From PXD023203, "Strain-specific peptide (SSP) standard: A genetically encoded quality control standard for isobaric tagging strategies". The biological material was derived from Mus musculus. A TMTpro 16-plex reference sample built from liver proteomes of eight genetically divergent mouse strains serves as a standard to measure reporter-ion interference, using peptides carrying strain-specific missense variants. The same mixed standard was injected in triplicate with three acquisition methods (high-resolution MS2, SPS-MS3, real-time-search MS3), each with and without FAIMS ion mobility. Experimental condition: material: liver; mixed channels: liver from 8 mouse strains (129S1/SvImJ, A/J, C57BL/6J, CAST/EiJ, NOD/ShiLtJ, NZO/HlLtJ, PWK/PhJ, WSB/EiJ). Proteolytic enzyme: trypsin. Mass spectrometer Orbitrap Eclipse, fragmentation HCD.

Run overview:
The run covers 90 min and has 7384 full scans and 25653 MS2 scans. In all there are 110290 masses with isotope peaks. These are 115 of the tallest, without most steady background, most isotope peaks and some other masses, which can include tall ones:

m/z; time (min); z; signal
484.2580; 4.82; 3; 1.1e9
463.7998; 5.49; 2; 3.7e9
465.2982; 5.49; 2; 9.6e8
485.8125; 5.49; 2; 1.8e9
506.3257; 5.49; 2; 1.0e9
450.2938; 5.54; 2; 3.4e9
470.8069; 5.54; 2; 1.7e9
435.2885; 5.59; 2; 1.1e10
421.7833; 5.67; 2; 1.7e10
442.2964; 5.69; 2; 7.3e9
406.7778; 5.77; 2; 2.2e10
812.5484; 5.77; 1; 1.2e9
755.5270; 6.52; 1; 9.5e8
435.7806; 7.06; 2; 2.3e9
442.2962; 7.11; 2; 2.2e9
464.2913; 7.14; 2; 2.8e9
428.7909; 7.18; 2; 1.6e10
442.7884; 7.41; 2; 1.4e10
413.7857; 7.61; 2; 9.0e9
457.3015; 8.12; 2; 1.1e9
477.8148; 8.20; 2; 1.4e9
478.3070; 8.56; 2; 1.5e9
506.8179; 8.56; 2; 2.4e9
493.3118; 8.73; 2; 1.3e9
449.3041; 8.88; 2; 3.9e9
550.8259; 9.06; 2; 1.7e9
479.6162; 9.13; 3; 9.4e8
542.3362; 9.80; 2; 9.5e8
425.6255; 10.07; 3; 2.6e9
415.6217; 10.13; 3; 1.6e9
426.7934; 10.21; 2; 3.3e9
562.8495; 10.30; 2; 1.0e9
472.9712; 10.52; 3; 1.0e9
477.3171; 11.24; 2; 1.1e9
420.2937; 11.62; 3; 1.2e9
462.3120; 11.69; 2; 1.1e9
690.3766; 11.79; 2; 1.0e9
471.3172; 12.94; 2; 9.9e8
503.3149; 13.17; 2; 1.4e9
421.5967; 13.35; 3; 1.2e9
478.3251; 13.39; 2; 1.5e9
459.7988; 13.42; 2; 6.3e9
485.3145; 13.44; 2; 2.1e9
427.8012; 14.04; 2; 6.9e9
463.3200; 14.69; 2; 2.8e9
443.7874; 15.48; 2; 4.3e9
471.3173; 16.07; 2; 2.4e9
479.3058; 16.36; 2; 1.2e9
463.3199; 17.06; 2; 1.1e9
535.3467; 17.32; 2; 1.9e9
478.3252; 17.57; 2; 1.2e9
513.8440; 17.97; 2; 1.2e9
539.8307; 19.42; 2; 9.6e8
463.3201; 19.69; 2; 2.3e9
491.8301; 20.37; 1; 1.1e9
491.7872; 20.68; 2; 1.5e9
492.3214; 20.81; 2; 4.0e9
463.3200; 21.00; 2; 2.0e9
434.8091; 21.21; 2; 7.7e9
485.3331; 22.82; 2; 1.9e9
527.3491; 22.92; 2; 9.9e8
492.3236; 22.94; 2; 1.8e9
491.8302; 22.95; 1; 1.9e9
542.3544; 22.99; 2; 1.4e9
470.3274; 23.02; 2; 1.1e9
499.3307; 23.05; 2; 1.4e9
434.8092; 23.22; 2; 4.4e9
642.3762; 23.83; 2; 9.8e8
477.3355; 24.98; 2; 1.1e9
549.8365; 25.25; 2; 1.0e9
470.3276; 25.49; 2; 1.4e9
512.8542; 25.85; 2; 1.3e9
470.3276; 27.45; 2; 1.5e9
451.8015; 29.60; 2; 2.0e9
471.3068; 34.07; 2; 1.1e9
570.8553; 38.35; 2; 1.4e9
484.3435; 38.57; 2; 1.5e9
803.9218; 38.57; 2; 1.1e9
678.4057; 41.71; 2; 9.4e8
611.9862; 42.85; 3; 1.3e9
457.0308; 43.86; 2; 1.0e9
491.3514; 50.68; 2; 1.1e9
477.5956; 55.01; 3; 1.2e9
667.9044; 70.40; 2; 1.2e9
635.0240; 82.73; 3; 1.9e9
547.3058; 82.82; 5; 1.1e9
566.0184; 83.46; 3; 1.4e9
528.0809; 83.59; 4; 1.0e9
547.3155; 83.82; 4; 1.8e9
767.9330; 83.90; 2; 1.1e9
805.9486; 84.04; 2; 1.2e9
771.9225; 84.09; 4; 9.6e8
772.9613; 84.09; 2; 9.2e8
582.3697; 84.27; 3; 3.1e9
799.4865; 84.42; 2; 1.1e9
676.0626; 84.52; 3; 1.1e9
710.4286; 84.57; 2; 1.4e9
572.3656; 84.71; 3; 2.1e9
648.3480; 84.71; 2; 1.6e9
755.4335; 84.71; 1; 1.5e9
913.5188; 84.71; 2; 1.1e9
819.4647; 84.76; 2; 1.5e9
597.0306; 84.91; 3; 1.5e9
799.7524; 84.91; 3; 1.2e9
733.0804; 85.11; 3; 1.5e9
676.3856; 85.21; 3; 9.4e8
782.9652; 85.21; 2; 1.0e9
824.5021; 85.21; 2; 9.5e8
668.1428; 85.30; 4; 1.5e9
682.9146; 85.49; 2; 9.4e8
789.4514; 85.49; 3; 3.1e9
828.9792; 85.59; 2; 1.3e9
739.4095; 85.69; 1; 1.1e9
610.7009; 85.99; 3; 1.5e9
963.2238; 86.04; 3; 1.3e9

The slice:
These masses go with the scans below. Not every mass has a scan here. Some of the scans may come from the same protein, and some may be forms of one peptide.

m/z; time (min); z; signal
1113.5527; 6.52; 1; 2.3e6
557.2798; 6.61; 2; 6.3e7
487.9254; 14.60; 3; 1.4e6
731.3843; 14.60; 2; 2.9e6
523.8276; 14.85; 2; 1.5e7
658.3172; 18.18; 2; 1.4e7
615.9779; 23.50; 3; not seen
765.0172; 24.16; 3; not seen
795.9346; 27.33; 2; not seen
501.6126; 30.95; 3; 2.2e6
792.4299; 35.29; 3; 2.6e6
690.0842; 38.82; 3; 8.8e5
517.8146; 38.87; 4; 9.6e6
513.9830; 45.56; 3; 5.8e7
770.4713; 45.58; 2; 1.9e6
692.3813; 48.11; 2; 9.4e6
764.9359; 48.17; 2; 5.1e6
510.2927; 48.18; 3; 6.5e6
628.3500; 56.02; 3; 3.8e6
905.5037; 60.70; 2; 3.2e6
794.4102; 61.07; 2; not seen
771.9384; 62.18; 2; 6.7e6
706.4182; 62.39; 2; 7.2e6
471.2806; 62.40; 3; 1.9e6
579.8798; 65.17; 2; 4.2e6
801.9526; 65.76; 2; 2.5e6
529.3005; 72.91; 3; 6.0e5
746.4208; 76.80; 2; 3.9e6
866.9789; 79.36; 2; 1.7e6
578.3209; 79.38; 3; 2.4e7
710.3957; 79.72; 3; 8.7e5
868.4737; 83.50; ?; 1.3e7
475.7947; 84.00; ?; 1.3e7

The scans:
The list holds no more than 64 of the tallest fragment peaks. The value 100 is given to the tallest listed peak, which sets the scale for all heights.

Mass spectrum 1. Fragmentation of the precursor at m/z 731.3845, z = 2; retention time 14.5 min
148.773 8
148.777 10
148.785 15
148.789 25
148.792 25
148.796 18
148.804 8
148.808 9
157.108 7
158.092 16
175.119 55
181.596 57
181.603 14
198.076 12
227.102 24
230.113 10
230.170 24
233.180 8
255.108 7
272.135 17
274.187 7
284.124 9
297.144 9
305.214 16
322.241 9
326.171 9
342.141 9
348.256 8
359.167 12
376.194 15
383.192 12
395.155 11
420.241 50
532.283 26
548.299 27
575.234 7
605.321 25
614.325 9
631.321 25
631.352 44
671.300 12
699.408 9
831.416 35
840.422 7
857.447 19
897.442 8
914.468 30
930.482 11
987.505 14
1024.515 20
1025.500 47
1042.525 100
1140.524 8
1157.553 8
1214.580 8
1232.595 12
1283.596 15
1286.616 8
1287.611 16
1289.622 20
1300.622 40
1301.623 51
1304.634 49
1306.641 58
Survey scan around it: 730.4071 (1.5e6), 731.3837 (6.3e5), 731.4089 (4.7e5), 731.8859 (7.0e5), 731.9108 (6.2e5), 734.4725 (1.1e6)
Putative peptide: (tmtpro)-DQGPEVGVSNR, probability 0.99
Fragment assignments: 157.108: y1-H2O+; 158.092: y1-NH3+; 175.119: y1+; 227.102: internal PE; 272.135: y2-NH3+; 284.124: internal GPE; 305.214: cleaved tag; 326.171: internal PEV; 359.167: y3-NH3+; 376.194: y3+; 383.192: internal GPEV; 420.241: b1+; 532.283: y5+; 548.299: b2+; 605.321: b3+; 614.325: y6-NH3+; 631.352: y6+; 831.416: b5+; 840.422: y8-NH3+; 857.447: y8+; 897.442: y9-NH3+; 914.468: y9+; 930.482: b6+; 987.505: b7+; 1024.515: y10-H2O+; 1025.500: y10-NH3+; 1042.525: y10+

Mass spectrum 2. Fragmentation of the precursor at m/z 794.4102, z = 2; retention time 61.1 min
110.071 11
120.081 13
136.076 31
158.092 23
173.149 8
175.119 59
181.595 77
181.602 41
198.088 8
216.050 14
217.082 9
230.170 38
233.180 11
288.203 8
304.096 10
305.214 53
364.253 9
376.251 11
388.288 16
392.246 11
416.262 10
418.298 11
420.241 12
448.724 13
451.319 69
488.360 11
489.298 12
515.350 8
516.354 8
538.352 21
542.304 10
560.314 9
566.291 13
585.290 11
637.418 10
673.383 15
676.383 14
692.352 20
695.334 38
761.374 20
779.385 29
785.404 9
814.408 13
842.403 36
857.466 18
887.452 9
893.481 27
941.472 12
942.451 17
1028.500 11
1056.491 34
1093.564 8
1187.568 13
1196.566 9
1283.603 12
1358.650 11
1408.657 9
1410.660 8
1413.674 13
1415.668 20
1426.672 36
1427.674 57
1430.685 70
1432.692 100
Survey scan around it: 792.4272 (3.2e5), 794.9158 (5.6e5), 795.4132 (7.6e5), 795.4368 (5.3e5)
Putative peptide: (tmtpro)-SCAEFVSGSQLR, probability 0.99
Fragment assignments: 120.081: imm(F); 158.092: y1-NH3+; 175.119: y1+; 288.203: y2+; 304.096: internal CAE; 305.214: cleaved tag; 364.253: a1+; 392.246: b1+; 416.262: y3+; 542.304: y5-H2O+; 560.314: y5+; 566.291: b3+; 695.334: b4+; 785.404: prec-H2O++; 814.408: a5+; 842.403: b5+; 893.481: y8+; 941.472: b6+; 1028.500: b7+; 1093.564: y10+; 1196.566: y11+; 1283.603: b10-NH3+

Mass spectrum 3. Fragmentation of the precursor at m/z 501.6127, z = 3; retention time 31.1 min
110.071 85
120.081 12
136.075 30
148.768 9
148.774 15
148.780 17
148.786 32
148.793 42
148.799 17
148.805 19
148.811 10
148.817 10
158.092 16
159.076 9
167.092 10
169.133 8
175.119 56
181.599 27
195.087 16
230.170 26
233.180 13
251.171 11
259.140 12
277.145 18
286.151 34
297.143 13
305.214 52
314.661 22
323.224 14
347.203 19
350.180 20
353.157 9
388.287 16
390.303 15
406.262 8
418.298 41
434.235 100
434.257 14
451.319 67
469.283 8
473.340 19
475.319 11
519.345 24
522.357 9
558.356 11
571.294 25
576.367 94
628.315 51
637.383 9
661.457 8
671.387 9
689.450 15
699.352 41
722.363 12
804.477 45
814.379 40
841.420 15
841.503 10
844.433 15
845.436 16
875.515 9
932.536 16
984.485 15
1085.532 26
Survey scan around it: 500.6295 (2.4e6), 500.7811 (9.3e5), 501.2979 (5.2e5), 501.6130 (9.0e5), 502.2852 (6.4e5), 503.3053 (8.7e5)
Putative peptide: (tmtpro)-LTGLDAGHSATR, probability 0.99
Fragment assignments: 110.071: imm(H); 158.092: y1-NH3+; 159.076: internal TG; 167.092: internal GH-CO; 175.119: y1+; 195.087: internal GH; 259.140: y2-NH3+; 277.145: y5-H2O++; 286.151: y5++; 305.214: cleaved tag; 314.661: y6++; 347.203: y3+; 350.180: y7++; 353.157: internal AGHS; 390.303: a1+; 418.298: b1+; 434.235: y4+; 519.345: b2+; 558.356: b3-H2O+; 571.294: y5+; 576.367: b3+; 628.315: y6+; 661.457: a4+; 689.450: b4+; 699.352: y7+; 804.477: b5+; 814.379: y8+; 875.515: b6+; 932.536: b7+; 984.485: y10+; 1085.532: y11+

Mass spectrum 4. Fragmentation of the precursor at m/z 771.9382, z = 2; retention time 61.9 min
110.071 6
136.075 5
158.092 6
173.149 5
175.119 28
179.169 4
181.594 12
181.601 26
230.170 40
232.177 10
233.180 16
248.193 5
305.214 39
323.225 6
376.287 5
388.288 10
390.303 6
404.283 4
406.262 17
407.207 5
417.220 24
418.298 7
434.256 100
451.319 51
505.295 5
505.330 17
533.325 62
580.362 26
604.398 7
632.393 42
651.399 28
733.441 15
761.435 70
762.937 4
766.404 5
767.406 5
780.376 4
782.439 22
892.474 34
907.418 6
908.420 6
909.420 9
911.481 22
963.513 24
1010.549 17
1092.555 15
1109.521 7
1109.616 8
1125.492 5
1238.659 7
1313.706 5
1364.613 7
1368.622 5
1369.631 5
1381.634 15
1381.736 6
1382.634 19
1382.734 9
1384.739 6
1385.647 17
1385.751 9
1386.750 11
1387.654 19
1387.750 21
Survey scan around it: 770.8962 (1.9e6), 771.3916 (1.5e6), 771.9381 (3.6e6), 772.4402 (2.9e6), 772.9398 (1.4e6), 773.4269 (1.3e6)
Putative peptide: (tmtpro)-EVVEMAEK(tmtpro), probability 0.99
Fragment assignments: 305.214: cleaved tag; 406.262: a1+; 434.256: b1+; 451.319: y1+; 505.330: a2+; 533.325: b2+; 580.362: y2+; 604.398: a3+; 632.393: b3+; 651.399: y3+; 733.441: a4+; 761.435: b4+; 762.937: prec-H2O++; 782.439: y4+; 892.474: b5+; 911.481: y5+; 963.513: b6+; 1010.549: y6+; 1092.555: b7+; 1109.616: y7+

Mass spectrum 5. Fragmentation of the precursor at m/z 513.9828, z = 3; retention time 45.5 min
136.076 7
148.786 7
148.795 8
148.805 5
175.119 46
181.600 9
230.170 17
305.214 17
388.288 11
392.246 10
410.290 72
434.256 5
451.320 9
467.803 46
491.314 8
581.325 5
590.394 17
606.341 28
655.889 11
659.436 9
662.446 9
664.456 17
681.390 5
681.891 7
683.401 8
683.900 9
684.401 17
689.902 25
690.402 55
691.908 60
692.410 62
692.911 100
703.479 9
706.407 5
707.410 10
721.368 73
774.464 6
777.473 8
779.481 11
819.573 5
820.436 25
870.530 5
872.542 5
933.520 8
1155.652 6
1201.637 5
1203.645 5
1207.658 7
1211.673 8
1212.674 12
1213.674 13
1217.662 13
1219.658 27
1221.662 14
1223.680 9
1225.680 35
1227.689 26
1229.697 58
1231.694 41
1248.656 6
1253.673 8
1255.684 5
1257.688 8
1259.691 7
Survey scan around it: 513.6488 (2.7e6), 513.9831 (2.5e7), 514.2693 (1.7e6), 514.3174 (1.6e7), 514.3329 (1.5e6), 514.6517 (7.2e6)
Putative peptide: (tmtpro)-SVDDVIK(tmtpro)R, probability 0.99
Fragment assignments: 175.119: y1+; 305.214: cleaved tag; 392.246: b1+; 410.290: y4++; 467.803: y5++; 491.314: b2+; 590.394: y2-NH3+; 606.341: b3+; 703.479: y3-NH3+; 721.368: b4+; 819.573: y4+; 820.436: b5+; 933.520: b6+

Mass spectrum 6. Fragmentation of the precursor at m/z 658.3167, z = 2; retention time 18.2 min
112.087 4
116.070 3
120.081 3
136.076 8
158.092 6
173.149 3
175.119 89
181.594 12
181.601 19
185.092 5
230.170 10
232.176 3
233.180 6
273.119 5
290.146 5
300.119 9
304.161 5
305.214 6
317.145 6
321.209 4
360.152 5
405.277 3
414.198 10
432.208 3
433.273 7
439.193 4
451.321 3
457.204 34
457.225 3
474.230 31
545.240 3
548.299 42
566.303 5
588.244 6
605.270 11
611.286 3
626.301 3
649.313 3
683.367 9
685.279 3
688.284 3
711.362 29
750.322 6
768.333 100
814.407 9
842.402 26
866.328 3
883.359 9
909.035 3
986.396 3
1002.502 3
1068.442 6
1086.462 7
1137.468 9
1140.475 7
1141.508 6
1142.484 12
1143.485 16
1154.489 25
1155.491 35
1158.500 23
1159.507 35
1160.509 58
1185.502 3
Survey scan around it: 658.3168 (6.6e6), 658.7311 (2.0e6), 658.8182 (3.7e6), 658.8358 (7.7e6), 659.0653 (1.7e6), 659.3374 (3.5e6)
Putative peptide: (tmtpro)-QDYMPSDR, probability 0.99
Fragment assignments: 112.087: imm(R-NH3); 136.076: imm(Y); 158.092: y1-NH3+; 175.119: y1+; 185.092: internal PS; 273.119: y2-NH3+; 290.146: y2+; 300.119: internal PSD; 305.214: cleaved tag; 360.152: y3-NH3+; 405.277: a1+; 433.273: b1+; 457.204: y4-NH3+; 474.230: y4+; 548.299: b2+; 588.244: y5-NH3+; 605.270: y5+; 649.313: prec-H2O++; 683.367: a3+; 711.362: b3+; 750.322: y6-H2O+; 768.333: y6+; 814.407: a4+; 842.402: b4+; 866.328: y7-NH3+; 883.359: y7+; 1141.508: b7+

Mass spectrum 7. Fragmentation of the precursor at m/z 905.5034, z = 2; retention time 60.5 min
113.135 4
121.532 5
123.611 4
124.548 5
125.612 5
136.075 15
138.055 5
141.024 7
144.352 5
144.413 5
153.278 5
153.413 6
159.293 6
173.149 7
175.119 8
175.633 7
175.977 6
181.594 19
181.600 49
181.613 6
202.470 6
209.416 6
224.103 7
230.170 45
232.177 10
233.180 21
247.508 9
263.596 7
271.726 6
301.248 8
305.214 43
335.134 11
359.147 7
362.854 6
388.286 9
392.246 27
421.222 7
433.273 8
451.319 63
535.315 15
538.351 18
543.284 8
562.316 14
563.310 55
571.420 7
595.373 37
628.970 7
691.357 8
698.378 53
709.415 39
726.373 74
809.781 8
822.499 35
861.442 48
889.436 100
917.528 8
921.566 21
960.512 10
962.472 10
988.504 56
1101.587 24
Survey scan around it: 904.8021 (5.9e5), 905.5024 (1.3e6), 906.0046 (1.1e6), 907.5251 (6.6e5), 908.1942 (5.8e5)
Putative peptide: (tmtpro)-SGNYYVLNGSK(tmtpro), probability 0.99
Fragment assignments: 136.075: imm(Y); 305.214: cleaved tag; 335.134: internal GNY; 392.246: b1+; 451.319: y1+; 535.315: a3+; 538.351: y2+; 563.310: b3+; 595.373: y3+; 698.378: a4+; 709.415: y4+; 726.373: b4+; 822.499: y5+; 861.442: a5+; 889.436: b5+; 921.566: y6+; 960.512: a6+; 988.504: b6+; 1101.587: b7+

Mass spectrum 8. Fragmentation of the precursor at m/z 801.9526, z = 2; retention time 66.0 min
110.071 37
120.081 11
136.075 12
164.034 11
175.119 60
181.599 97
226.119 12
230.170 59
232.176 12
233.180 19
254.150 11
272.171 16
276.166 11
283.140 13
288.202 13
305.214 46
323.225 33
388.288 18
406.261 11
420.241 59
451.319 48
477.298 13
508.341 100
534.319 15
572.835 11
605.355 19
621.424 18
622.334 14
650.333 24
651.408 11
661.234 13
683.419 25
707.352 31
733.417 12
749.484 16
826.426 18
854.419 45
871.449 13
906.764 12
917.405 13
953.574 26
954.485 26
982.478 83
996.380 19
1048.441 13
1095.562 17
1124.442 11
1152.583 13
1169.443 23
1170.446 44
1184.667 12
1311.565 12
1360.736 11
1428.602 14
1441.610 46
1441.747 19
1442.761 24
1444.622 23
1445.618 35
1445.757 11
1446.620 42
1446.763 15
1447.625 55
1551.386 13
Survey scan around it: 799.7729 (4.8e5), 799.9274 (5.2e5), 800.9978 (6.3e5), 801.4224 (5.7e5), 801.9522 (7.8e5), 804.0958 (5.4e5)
Putative peptide: (tmtpro)-DTEGFQIGK(tmtpro), probability 0.99
Fragment assignments: 120.081: imm(F); 305.214: cleaved tag; 420.241: b1+; 451.319: y1+; 508.341: y2+; 621.424: y3+; 622.334: a3+; 650.333: b3+; 707.352: b4+; 749.484: y4+; 826.426: a5+; 854.419: b5+; 953.574: y6+; 954.485: a6+; 982.478: b6+; 1095.562: b7+; 1152.583: b8+

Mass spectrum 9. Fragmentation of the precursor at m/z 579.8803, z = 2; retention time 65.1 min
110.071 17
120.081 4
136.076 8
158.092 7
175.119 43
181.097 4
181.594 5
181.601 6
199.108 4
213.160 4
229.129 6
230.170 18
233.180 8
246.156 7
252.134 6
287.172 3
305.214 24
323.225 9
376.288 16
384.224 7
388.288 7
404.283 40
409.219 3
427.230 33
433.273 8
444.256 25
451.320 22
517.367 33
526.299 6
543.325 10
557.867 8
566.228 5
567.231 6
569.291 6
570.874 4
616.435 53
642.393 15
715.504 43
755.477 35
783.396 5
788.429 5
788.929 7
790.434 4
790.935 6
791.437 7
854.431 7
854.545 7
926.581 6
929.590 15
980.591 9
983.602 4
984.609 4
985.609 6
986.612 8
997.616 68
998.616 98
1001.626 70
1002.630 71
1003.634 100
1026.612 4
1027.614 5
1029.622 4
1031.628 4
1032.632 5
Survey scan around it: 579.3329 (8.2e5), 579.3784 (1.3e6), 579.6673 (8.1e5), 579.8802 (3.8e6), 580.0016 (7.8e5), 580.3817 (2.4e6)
Putative peptide: (tmtpro)-VIVVPTAR, probability 0.99
Fragment assignments: 158.092: y1-NH3+; 175.119: y1+; 229.129: y2-NH3+; 246.156: y2+; 305.214: cleaved tag; 376.288: a1+; 404.283: b1+; 427.230: y4-NH3+; 444.256: y4+; 517.367: b2+; 526.299: y5-NH3+; 543.325: y5+; 570.874: prec-H2O++; 616.435: b3+; 642.393: y6+; 715.504: b4+; 755.477: y7+

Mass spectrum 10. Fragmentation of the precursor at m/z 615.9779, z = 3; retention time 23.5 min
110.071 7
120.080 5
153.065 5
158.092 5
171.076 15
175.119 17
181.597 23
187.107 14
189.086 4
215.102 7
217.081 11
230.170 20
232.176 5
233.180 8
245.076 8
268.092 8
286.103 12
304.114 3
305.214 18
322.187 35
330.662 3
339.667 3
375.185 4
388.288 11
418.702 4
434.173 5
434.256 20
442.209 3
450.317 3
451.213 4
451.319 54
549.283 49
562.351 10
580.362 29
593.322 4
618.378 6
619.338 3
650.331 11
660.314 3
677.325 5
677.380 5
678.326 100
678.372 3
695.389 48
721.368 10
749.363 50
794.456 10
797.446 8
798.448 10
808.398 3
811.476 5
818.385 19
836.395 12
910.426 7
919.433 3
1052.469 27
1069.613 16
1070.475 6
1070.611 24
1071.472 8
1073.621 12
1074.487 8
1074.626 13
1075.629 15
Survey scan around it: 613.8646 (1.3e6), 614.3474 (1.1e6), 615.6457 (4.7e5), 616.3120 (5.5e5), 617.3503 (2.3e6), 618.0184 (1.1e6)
Putative peptide: (tmtpro)-EDEASTDVDEK(tmtpro), probability 0.99
Fragment assignments: 171.076: internal ST-H2O; 187.107: internal DV-CO; 189.086: internal ST; 215.102: internal DV; 217.081: internal TD; 245.076: internal DE; 286.103: internal STD-H2O; 304.114: internal STD; 305.214: cleaved tag; 434.256: b1+; 451.319: y1+; 549.283: b2+; 562.351: y2-H2O+; 580.362: y2+; 650.331: a3+; 660.314: b3-H2O+; 677.380: y3-H2O+; 678.326: b3+; 695.389: y3+; 721.368: a4+; 749.363: b4+; 794.456: y4+; 808.398: a5+; 818.385: b5-H2O+; 836.395: b5+; 919.433: b6-H2O+; 1052.469: b7+

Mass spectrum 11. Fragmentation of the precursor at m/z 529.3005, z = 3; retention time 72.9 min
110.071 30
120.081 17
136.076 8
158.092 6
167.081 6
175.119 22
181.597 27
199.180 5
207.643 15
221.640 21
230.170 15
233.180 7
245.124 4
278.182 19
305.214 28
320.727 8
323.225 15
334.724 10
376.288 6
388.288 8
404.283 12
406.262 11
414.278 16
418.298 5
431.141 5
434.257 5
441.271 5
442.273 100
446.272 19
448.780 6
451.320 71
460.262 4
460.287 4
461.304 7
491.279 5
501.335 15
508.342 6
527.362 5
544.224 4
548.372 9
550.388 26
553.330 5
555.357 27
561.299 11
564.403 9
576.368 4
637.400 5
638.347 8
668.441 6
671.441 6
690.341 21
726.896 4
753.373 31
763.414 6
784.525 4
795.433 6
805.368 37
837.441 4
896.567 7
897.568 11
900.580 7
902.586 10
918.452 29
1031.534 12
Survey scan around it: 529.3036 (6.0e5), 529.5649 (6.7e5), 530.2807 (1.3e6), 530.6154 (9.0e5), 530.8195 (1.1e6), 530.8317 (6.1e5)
Putative peptide: (tmtpro)-HLLLDEDALSR, probability 0.99
Fragment assignments: 110.071: imm(H); 158.092: y1-NH3+; 175.119: y1+; 221.640: b1++; 245.124: y2-NH3+; 278.182: b2++; 305.214: cleaved tag; 334.724: b3++; 414.278: a1+; 431.141: internal DEDA; 442.273: b1+; 446.272: y4+; 448.780: b5++; 527.362: a2+; 555.357: b2+; 561.299: y5+; 668.441: b3+; 690.341: y6+; 805.368: y7+; 918.452: y8+; 1031.534: y9+

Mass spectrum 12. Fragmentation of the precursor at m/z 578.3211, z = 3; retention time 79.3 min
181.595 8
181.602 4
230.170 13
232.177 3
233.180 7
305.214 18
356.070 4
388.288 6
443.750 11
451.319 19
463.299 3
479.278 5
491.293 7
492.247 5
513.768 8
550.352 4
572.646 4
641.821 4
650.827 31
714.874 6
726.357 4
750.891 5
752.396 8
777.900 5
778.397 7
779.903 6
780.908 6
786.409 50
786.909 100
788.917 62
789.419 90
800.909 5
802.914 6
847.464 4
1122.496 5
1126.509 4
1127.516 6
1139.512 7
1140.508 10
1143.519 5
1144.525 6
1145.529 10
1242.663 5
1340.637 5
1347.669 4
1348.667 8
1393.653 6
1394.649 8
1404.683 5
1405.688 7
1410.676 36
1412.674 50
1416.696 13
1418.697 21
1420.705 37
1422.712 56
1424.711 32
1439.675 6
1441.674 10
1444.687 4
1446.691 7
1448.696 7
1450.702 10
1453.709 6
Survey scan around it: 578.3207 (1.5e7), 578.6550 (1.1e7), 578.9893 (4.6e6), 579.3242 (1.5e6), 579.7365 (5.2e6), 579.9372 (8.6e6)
Putative peptide: (tmtpro)-WLNENYTGK(tmtpro), probability 0.85
Fragment assignments: 305.214: cleaved tag; 443.750: y5++; 451.319: y1+; 463.299: a1+; 491.293: b1+; 572.646: prec-NH3+++; 847.464: b4+; 1242.663: y8+

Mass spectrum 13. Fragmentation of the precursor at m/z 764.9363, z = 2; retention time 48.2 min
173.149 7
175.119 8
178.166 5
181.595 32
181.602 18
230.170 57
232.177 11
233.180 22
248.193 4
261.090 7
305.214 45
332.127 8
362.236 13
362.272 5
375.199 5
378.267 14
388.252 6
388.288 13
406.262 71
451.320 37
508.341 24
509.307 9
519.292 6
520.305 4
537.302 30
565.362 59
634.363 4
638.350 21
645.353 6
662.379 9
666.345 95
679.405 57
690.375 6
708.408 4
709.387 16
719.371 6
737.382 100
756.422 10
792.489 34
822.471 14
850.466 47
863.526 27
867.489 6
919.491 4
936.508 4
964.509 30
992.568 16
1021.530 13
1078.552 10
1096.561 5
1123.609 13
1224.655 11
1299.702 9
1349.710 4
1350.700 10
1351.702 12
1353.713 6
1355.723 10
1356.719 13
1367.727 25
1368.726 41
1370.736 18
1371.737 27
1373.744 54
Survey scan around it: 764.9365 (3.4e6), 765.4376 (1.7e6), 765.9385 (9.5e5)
Putative peptide: (tmtpro)-TMEALNGGK(tmtpro), probability 0.99
Fragment assignments: 261.090: internal ME; 305.214: cleaved tag; 332.127: internal MEA; 378.267: a1+; 406.262: b1+; 451.320: y1+; 508.341: y2+; 509.307: a2+; 519.292: b2-H2O+; 537.302: b2+; 565.362: y3+; 638.350: a3+; 662.379: y4-NH3+; 666.345: b3+; 679.405: y4+; 709.387: a4+; 719.371: b4-H2O+; 737.382: b4+; 756.422: prec-NH3++; 792.489: y5+; 822.471: a5+; 850.466: b5+; 863.526: y6+; 936.508: a6+; 964.509: b6+; 992.568: y7+; 1021.530: b7+; 1078.552: b8+; 1123.609: y8+

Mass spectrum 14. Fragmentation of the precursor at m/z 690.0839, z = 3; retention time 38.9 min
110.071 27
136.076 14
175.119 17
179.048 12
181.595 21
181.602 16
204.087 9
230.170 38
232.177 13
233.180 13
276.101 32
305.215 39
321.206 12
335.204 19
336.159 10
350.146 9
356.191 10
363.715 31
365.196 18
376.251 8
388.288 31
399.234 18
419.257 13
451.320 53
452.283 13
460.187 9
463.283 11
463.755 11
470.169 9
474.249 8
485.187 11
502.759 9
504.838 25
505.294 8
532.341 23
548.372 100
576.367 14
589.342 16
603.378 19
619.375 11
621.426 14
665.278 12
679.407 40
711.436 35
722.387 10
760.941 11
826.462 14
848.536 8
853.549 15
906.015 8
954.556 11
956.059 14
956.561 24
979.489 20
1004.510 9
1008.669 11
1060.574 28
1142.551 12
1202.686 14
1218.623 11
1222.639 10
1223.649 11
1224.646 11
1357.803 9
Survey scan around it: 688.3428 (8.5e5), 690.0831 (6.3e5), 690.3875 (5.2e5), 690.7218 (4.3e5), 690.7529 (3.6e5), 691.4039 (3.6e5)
Putative peptide: (tmtpro)-GTLK(tmtpro)PHDYPK(tmtpro), probability 0.99
Fragment assignments: 110.071: imm(H); 136.076: imm(Y); 305.215: cleaved tag; 350.146: internal PHD; 451.320: y1+; 463.283: b2+; 504.838: b4++; 548.372: y2+; 576.367: b3+; 679.407: b7++; 711.436: y3+; 760.941: b8++; 826.462: y4+; 1008.669: b4+; 1060.574: y6+; 1357.803: b7+

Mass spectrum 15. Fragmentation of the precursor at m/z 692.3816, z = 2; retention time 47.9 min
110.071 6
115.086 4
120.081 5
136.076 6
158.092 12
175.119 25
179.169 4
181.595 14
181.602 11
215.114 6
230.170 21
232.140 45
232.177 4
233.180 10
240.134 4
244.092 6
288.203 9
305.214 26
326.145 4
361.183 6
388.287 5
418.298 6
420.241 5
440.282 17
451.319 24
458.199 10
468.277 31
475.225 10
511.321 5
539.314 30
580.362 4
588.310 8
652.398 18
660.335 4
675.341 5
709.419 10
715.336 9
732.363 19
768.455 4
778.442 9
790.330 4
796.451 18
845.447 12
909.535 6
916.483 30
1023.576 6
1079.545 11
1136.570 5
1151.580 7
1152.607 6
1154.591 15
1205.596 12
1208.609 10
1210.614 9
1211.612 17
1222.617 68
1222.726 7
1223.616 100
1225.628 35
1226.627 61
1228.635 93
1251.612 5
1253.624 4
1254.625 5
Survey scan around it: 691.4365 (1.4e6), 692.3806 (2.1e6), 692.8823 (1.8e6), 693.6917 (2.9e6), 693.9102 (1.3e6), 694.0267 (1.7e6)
Putative peptide: (tmtpro)-YAIGSLNEGR, probability 0.99
Fragment assignments: 136.076: imm(Y); 158.092: y1-NH3+; 175.119: y1+; 215.114: y2-NH3+; 232.140: y2+; 305.214: cleaved tag; 361.183: y3+; 440.282: a1+; 458.199: y4-NH3+; 468.277: b1+; 475.225: y4+; 511.321: a2+; 539.314: b2+; 588.310: y5+; 652.398: b3+; 675.341: y6+; 709.419: b4+; 715.336: y7-NH3+; 732.363: y7+; 768.455: a5+; 778.442: b5-H2O+; 796.451: b5+; 845.447: y8+; 909.535: b6+; 916.483: y9+; 1023.576: b7+

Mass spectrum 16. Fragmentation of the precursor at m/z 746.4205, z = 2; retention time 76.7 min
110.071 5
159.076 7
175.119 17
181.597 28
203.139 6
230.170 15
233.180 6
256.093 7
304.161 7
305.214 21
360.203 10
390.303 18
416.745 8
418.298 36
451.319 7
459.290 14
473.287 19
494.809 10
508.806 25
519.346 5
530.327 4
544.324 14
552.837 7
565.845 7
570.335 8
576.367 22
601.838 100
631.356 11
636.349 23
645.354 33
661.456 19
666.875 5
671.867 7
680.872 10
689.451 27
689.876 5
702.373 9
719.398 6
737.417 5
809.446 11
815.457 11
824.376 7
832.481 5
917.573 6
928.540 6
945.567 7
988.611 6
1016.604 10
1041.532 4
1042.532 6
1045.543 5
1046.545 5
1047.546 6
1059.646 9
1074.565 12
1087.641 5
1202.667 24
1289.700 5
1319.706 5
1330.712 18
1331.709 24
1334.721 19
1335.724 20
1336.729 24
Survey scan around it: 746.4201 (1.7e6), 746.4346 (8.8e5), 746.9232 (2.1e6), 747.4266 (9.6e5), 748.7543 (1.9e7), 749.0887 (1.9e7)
Putative peptide: (tmtpro)-REELLAADSAL, probability 0.99
Fragment assignments: 203.139: y2+; 305.214: cleaved tag; 473.287: b5++; 508.806: b6++; 544.324: b7++; 601.838: b8++; 636.349: b9-H2O++; 645.354: b9++; 671.867: b10-H2O++; 680.872: b10++; 702.373: b3-NH3+; 719.398: b3+; 737.417: prec-H2O++; 815.457: b4-NH3+; 832.481: b4+; 917.573: a5+; 928.540: b5-NH3+; 945.567: b5+; 988.611: a6+; 1016.604: b6+; 1059.646: a7+; 1087.641: b7+; 1202.667: b8+; 1289.700: b9+

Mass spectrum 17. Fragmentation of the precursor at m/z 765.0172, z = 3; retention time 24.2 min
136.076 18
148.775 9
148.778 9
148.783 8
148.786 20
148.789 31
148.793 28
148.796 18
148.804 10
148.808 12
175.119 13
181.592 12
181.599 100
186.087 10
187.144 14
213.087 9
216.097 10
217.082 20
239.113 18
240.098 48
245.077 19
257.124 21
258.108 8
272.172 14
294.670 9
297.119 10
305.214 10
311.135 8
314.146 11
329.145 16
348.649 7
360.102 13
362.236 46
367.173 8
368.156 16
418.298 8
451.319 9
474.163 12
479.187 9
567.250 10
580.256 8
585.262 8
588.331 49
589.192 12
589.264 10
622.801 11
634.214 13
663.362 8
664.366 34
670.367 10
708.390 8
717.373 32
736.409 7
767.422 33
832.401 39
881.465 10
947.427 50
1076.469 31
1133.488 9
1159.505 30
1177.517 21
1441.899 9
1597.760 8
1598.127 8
Putative peptide: (tmtpro)-GPEEDDETIQAEQQQGQS, probability 0.90
Fragment assignments: 216.097: y2-H2O+; 217.082: y2-NH3+; 305.214: cleaved tag; 311.135: internal QAE-H2O; 314.146: internal QQG; 329.145: internal QAE; 360.102: internal EDD; 362.236: b1+; 588.331: b3+; 717.373: b4+; 832.401: b5+; 947.427: b6+; 1076.469: b7+; 1159.505: b8-H2O+; 1177.517: b8+

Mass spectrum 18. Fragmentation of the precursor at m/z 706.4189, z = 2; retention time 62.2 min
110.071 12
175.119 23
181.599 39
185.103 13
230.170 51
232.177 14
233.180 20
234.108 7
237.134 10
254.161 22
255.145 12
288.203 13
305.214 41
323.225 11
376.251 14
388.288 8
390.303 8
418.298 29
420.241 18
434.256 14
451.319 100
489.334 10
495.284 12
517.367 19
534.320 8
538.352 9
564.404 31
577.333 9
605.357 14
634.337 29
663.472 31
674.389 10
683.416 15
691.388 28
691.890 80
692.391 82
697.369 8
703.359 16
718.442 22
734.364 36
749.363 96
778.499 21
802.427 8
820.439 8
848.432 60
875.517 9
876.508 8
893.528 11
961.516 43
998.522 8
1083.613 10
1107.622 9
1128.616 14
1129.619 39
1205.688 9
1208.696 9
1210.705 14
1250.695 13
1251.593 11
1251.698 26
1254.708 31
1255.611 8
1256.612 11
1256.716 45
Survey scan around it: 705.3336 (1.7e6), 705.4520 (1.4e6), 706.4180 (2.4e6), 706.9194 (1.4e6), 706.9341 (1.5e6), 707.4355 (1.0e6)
Putative peptide: (tmtpro)-S(fo)VDDVIK(tmtpro), probability 0.90
Fragment assignments: 305.214: cleaved tag; 420.241: b1+; 451.319: y1+; 564.404: y2+; 634.337: b3+; 663.472: y3+; 749.363: b4+; 778.499: y4+; 820.439: a5+; 848.432: b5+; 875.517: y5-H2O+; 876.508: y5-NH3+; 893.528: y5+; 961.516: b6+

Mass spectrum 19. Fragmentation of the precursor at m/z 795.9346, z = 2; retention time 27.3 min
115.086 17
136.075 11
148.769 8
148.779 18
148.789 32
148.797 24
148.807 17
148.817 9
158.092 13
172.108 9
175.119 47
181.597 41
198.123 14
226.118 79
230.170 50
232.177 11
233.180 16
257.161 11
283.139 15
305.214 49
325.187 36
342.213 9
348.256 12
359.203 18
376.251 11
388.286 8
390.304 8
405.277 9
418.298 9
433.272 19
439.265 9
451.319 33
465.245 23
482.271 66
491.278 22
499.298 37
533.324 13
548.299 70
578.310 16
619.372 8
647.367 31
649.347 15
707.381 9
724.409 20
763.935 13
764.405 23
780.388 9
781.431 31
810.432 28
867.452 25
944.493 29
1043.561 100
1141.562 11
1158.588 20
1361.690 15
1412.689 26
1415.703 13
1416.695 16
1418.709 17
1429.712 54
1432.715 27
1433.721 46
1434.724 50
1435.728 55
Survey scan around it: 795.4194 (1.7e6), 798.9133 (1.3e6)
Putative peptide: (tmtpro)-QDVYGPQPQVR, probability 0.99
Fragment assignments: 136.075: imm(Y); 158.092: y1-NH3+; 175.119: y1+; 257.161: y2-NH3+; 283.139: internal GPQ; 305.214: cleaved tag; 325.187: internal PQV; 405.277: a1+; 433.272: b1+; 482.271: y4-NH3+; 499.298: y4+; 548.299: b2+; 619.372: a3+; 647.367: b3+; 707.381: y6-NH3+; 724.409: y6+; 764.405: y7-NH3+; 781.431: y7+; 810.432: b4+; 867.452: b5+; 944.493: y8+; 1043.561: y9+; 1141.562: y10-NH3+; 1158.588: y10+

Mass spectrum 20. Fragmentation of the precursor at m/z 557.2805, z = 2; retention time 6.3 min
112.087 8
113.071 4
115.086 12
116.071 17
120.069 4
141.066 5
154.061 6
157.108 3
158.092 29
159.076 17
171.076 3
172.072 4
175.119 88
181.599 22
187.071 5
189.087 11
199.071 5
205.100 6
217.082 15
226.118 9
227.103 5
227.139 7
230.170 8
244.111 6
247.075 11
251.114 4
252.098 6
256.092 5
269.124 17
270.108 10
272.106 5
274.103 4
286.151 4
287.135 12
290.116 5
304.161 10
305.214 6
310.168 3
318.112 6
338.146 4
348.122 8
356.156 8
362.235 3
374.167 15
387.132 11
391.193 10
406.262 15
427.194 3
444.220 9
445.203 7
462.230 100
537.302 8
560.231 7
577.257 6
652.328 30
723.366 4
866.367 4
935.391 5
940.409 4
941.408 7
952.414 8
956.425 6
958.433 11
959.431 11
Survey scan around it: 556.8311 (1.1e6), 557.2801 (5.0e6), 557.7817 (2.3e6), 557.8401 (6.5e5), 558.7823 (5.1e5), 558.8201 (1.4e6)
Putative peptide: (tmtpro)-TMDASER, probability 0.99
Fragment assignments: 112.087: imm(R-NH3); 141.066: internal AS-H2O; 157.108: y1-H2O+; 158.092: y1-NH3+; 159.076: internal AS; 175.119: y1+; 187.071: internal DA; 189.087: internal SE-CO; 199.071: internal SE-H2O; 217.082: internal SE; 247.075: internal MD; 256.092: internal DAS-H2O; 274.103: internal DAS; 286.151: y2-H2O+; 287.135: y2-NH3+; 304.161: y2+; 305.214: cleaved tag; 318.112: internal MDA; 374.167: y3-NH3+; 391.193: y3+; 406.262: b1+; 444.220: y4-H2O+; 445.203: y4-NH3+; 462.230: y4+; 537.302: b2+; 560.231: y5-NH3+; 577.257: y5+; 652.328: b3+; 723.366: b4+

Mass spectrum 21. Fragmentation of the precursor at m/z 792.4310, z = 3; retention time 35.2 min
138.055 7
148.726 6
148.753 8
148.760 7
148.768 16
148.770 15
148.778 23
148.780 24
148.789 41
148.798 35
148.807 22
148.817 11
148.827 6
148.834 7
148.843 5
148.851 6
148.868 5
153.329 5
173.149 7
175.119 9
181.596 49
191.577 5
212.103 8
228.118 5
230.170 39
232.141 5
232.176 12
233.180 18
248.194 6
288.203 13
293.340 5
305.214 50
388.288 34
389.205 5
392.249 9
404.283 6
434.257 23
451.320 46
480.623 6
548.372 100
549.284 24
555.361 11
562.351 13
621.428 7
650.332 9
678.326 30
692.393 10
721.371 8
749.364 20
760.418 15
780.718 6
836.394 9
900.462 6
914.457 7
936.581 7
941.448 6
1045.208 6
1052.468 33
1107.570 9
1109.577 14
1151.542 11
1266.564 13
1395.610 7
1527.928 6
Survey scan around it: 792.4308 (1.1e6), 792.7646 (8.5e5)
Against scan 10, the neutral mass is about 529.36 Da heavier. Recurring here: scan 10's b1+, b2+, b3+, b4+, b5+, b7+ and y1+.
Putative peptide: (tmtpro)-EDEASTDVDEK(tmtpro)PK(tmtpro), probability 0.99
Fragment assignments: 305.214: cleaved tag; 434.257: b1+; 451.320: y1+; 548.372: y2+; 549.284: b2+; 555.361: y4++; 650.332: a3+; 678.326: b3+; 721.371: a4+; 749.364: b4+; 836.394: b5+; 914.457: b11++; 1052.468: b7+; 1151.542: b8+; 1266.564: b9+; 1395.610: b10+

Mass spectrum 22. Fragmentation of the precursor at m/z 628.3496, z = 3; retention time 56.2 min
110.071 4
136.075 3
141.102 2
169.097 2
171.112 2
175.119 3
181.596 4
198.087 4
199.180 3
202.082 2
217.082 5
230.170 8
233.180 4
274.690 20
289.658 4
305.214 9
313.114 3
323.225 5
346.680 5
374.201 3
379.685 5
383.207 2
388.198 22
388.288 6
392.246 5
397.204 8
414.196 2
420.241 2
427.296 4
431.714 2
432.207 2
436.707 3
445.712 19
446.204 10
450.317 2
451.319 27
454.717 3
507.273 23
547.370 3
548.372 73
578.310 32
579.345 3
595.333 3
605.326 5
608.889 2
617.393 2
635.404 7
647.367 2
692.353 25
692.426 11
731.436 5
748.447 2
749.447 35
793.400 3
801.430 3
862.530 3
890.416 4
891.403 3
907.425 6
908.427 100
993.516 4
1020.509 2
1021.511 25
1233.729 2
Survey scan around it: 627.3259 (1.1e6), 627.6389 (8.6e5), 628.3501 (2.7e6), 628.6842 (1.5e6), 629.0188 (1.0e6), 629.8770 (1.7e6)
Putative peptide: (tmtpro)-SDANTDLIGGSPK(tmtpro), probability 0.99
Fragment assignments: 171.112: internal IG; 202.082: internal GGS; 217.082: internal TD; 274.690: y2++; 305.214: cleaved tag; 392.246: b1+; 451.319: y1+; 507.273: b2+; 548.372: y2+; 578.310: b3+; 617.393: y3-H2O+; 635.404: y3+; 692.353: b4+; 692.426: y4+; 731.436: y5-H2O+; 749.447: y5+; 793.400: b5+; 862.530: y6+; 890.416: b6-H2O+; 891.403: b6-NH3+; 908.427: b6+; 993.516: a7+; 1021.511: b7+

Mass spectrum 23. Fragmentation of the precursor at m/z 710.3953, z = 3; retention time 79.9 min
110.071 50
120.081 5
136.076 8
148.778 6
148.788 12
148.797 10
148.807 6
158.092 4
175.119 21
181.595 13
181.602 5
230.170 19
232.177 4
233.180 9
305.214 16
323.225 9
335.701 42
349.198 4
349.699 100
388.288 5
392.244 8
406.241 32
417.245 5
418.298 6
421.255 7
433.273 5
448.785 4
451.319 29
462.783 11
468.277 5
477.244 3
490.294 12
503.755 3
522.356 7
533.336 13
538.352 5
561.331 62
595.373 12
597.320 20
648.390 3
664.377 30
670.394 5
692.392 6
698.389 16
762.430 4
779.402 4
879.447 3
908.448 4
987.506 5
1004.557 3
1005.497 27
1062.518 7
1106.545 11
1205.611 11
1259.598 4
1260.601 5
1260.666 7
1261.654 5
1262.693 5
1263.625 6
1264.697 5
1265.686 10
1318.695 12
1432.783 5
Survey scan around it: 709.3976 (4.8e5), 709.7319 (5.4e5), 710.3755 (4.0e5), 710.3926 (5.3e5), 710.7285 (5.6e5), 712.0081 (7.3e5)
Putative peptide: (tmtpro)-QGAHIIVTPEDGIYGVR, probability 0.99
Fragment assignments: 110.071: imm(H); 136.076: imm(Y); 158.092: y1-NH3+; 175.119: y1+; 305.214: cleaved tag; 349.699: b4++; 406.241: b5++; 433.273: b1+; 462.783: b6++; 477.244: y4-NH3+; 490.294: b2+; 533.336: a3+; 561.331: b3+; 664.377: y6+; 670.394: a4+; 698.389: b4+; 779.402: y7+; 908.448: y8+; 1005.497: y9+; 1106.545: y10+; 1205.611: y11+; 1318.695: y12+

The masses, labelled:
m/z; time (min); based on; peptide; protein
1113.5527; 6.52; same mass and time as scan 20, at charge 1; (tmtpro)-TMDASER; Aldh1a1 (or a close relative)
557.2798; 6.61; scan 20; (tmtpro)-TMDASER; Aldh1a1 (or a close relative)
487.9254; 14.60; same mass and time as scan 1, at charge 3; (tmtpro)-DQGPEVGVSNR; Slc26a1
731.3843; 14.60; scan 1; (tmtpro)-DQGPEVGVSNR; Slc26a1
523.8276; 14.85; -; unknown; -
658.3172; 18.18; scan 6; (tmtpro)-QDYMPSDR; Phyh
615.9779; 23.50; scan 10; (tmtpro)-EDEASTDVDEK(tmtpro); Slc16a1
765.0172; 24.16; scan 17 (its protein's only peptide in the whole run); (tmtpro)-GPEEDDETIQAEQQQGQS; Ecsit (rests on one peptide)
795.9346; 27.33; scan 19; (tmtpro)-QDVYGPQPQVR; Ctnnd1
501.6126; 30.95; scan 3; (tmtpro)-LTGLDAGHSATR; Slc26a1
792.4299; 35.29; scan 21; (tmtpro)-EDEASTDVDEK(tmtpro)PK(tmtpro); Slc16a1
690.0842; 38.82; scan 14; (tmtpro)-GTLK(tmtpro)PHDYPK(tmtpro); Phyh
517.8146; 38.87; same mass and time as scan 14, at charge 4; (tmtpro)-GTLK(tmtpro)PHDYPK(tmtpro); Phyh
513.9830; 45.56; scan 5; (tmtpro)-SVDDVIK(tmtpro)R; Aldh1a1
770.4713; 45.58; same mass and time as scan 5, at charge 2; (tmtpro)-SVDDVIK(tmtpro)R; Aldh1a1
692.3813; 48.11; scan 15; (tmtpro)-YAIGSLNEGR; Acadsb
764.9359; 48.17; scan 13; (tmtpro)-TMEALNGGK(tmtpro); Aldh1a1
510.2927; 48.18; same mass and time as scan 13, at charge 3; (tmtpro)-TMEALNGGK(tmtpro); Aldh1a1
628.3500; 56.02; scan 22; (tmtpro)-SDANTDLIGGSPK(tmtpro); Slc16a1
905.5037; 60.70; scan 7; (tmtpro)-SGNYYVLNGSK(tmtpro); Acadsb
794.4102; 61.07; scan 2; (tmtpro)-SCAEFVSGSQLR; Atp5pd
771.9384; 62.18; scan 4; (tmtpro)-EVVEMAEK(tmtpro); Phyh
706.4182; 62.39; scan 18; (tmtpro)-S(fo)VDDVIK(tmtpro); Aldh1a1
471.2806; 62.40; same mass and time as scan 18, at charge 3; (tmtpro)-S(fo)VDDVIK(tmtpro); Aldh1a1
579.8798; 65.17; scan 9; (tmtpro)-VIVVPTAR; Iars2
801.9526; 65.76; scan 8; (tmtpro)-DTEGFQIGK(tmtpro); Acadsb
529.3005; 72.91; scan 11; (tmtpro)-HLLLDEDALSR; Pex6
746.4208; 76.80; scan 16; (tmtpro)-REELLAADSAL; Slc26a1
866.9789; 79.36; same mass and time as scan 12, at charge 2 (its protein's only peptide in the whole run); (tmtpro)-WLNENYTGK(tmtpro); Hunk (rests on one peptide)
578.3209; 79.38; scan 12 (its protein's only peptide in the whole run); (tmtpro)-WLNENYTGK(tmtpro); Hunk (rests on one peptide)
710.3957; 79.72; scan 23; (tmtpro)-QGAHIIVTPEDGIYGVR; Vnn1
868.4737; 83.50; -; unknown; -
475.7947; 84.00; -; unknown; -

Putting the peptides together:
- Scans 1, 3 and 16: 3 peptides of Sulfate anion transporter 1 (Slc26a1, P58735). These scans cover residues 566-577, 579-589 and 694-704 of its 704 residues.
- Scans 4, 6 and 14: 3 peptides of Phytanoyl-CoA dioxygenase, peroxisomal (Phyh, O35386). These scans cover residues 109-116, 215-224 and 303-310 of its 338 residues.
- Scans 5, 13, 18 and 20: 4 peptides of Aldehyde dehydrogenase 1A1 (Aldh1a1, P24549). These scans cover residues 79-85, 105-113 and 413-420 of its 501 residues. 1 of the peptides could also come from a close relative.
- Scans 7, 8 and 15: 3 peptides of Short/branched chain specific acyl-CoA dehydrogenase, mitochondrial (Acadsb, Q9DBL1). These scans cover residues 195-205, 240-248 and 285-294 of its 432 residues.
- Scans 10, 21 and 22: 3 peptides of Monocarboxylate transporter 1 (Slc16a1, P53986). These scans cover residues 220-232 and 457-469 of its 493 residues.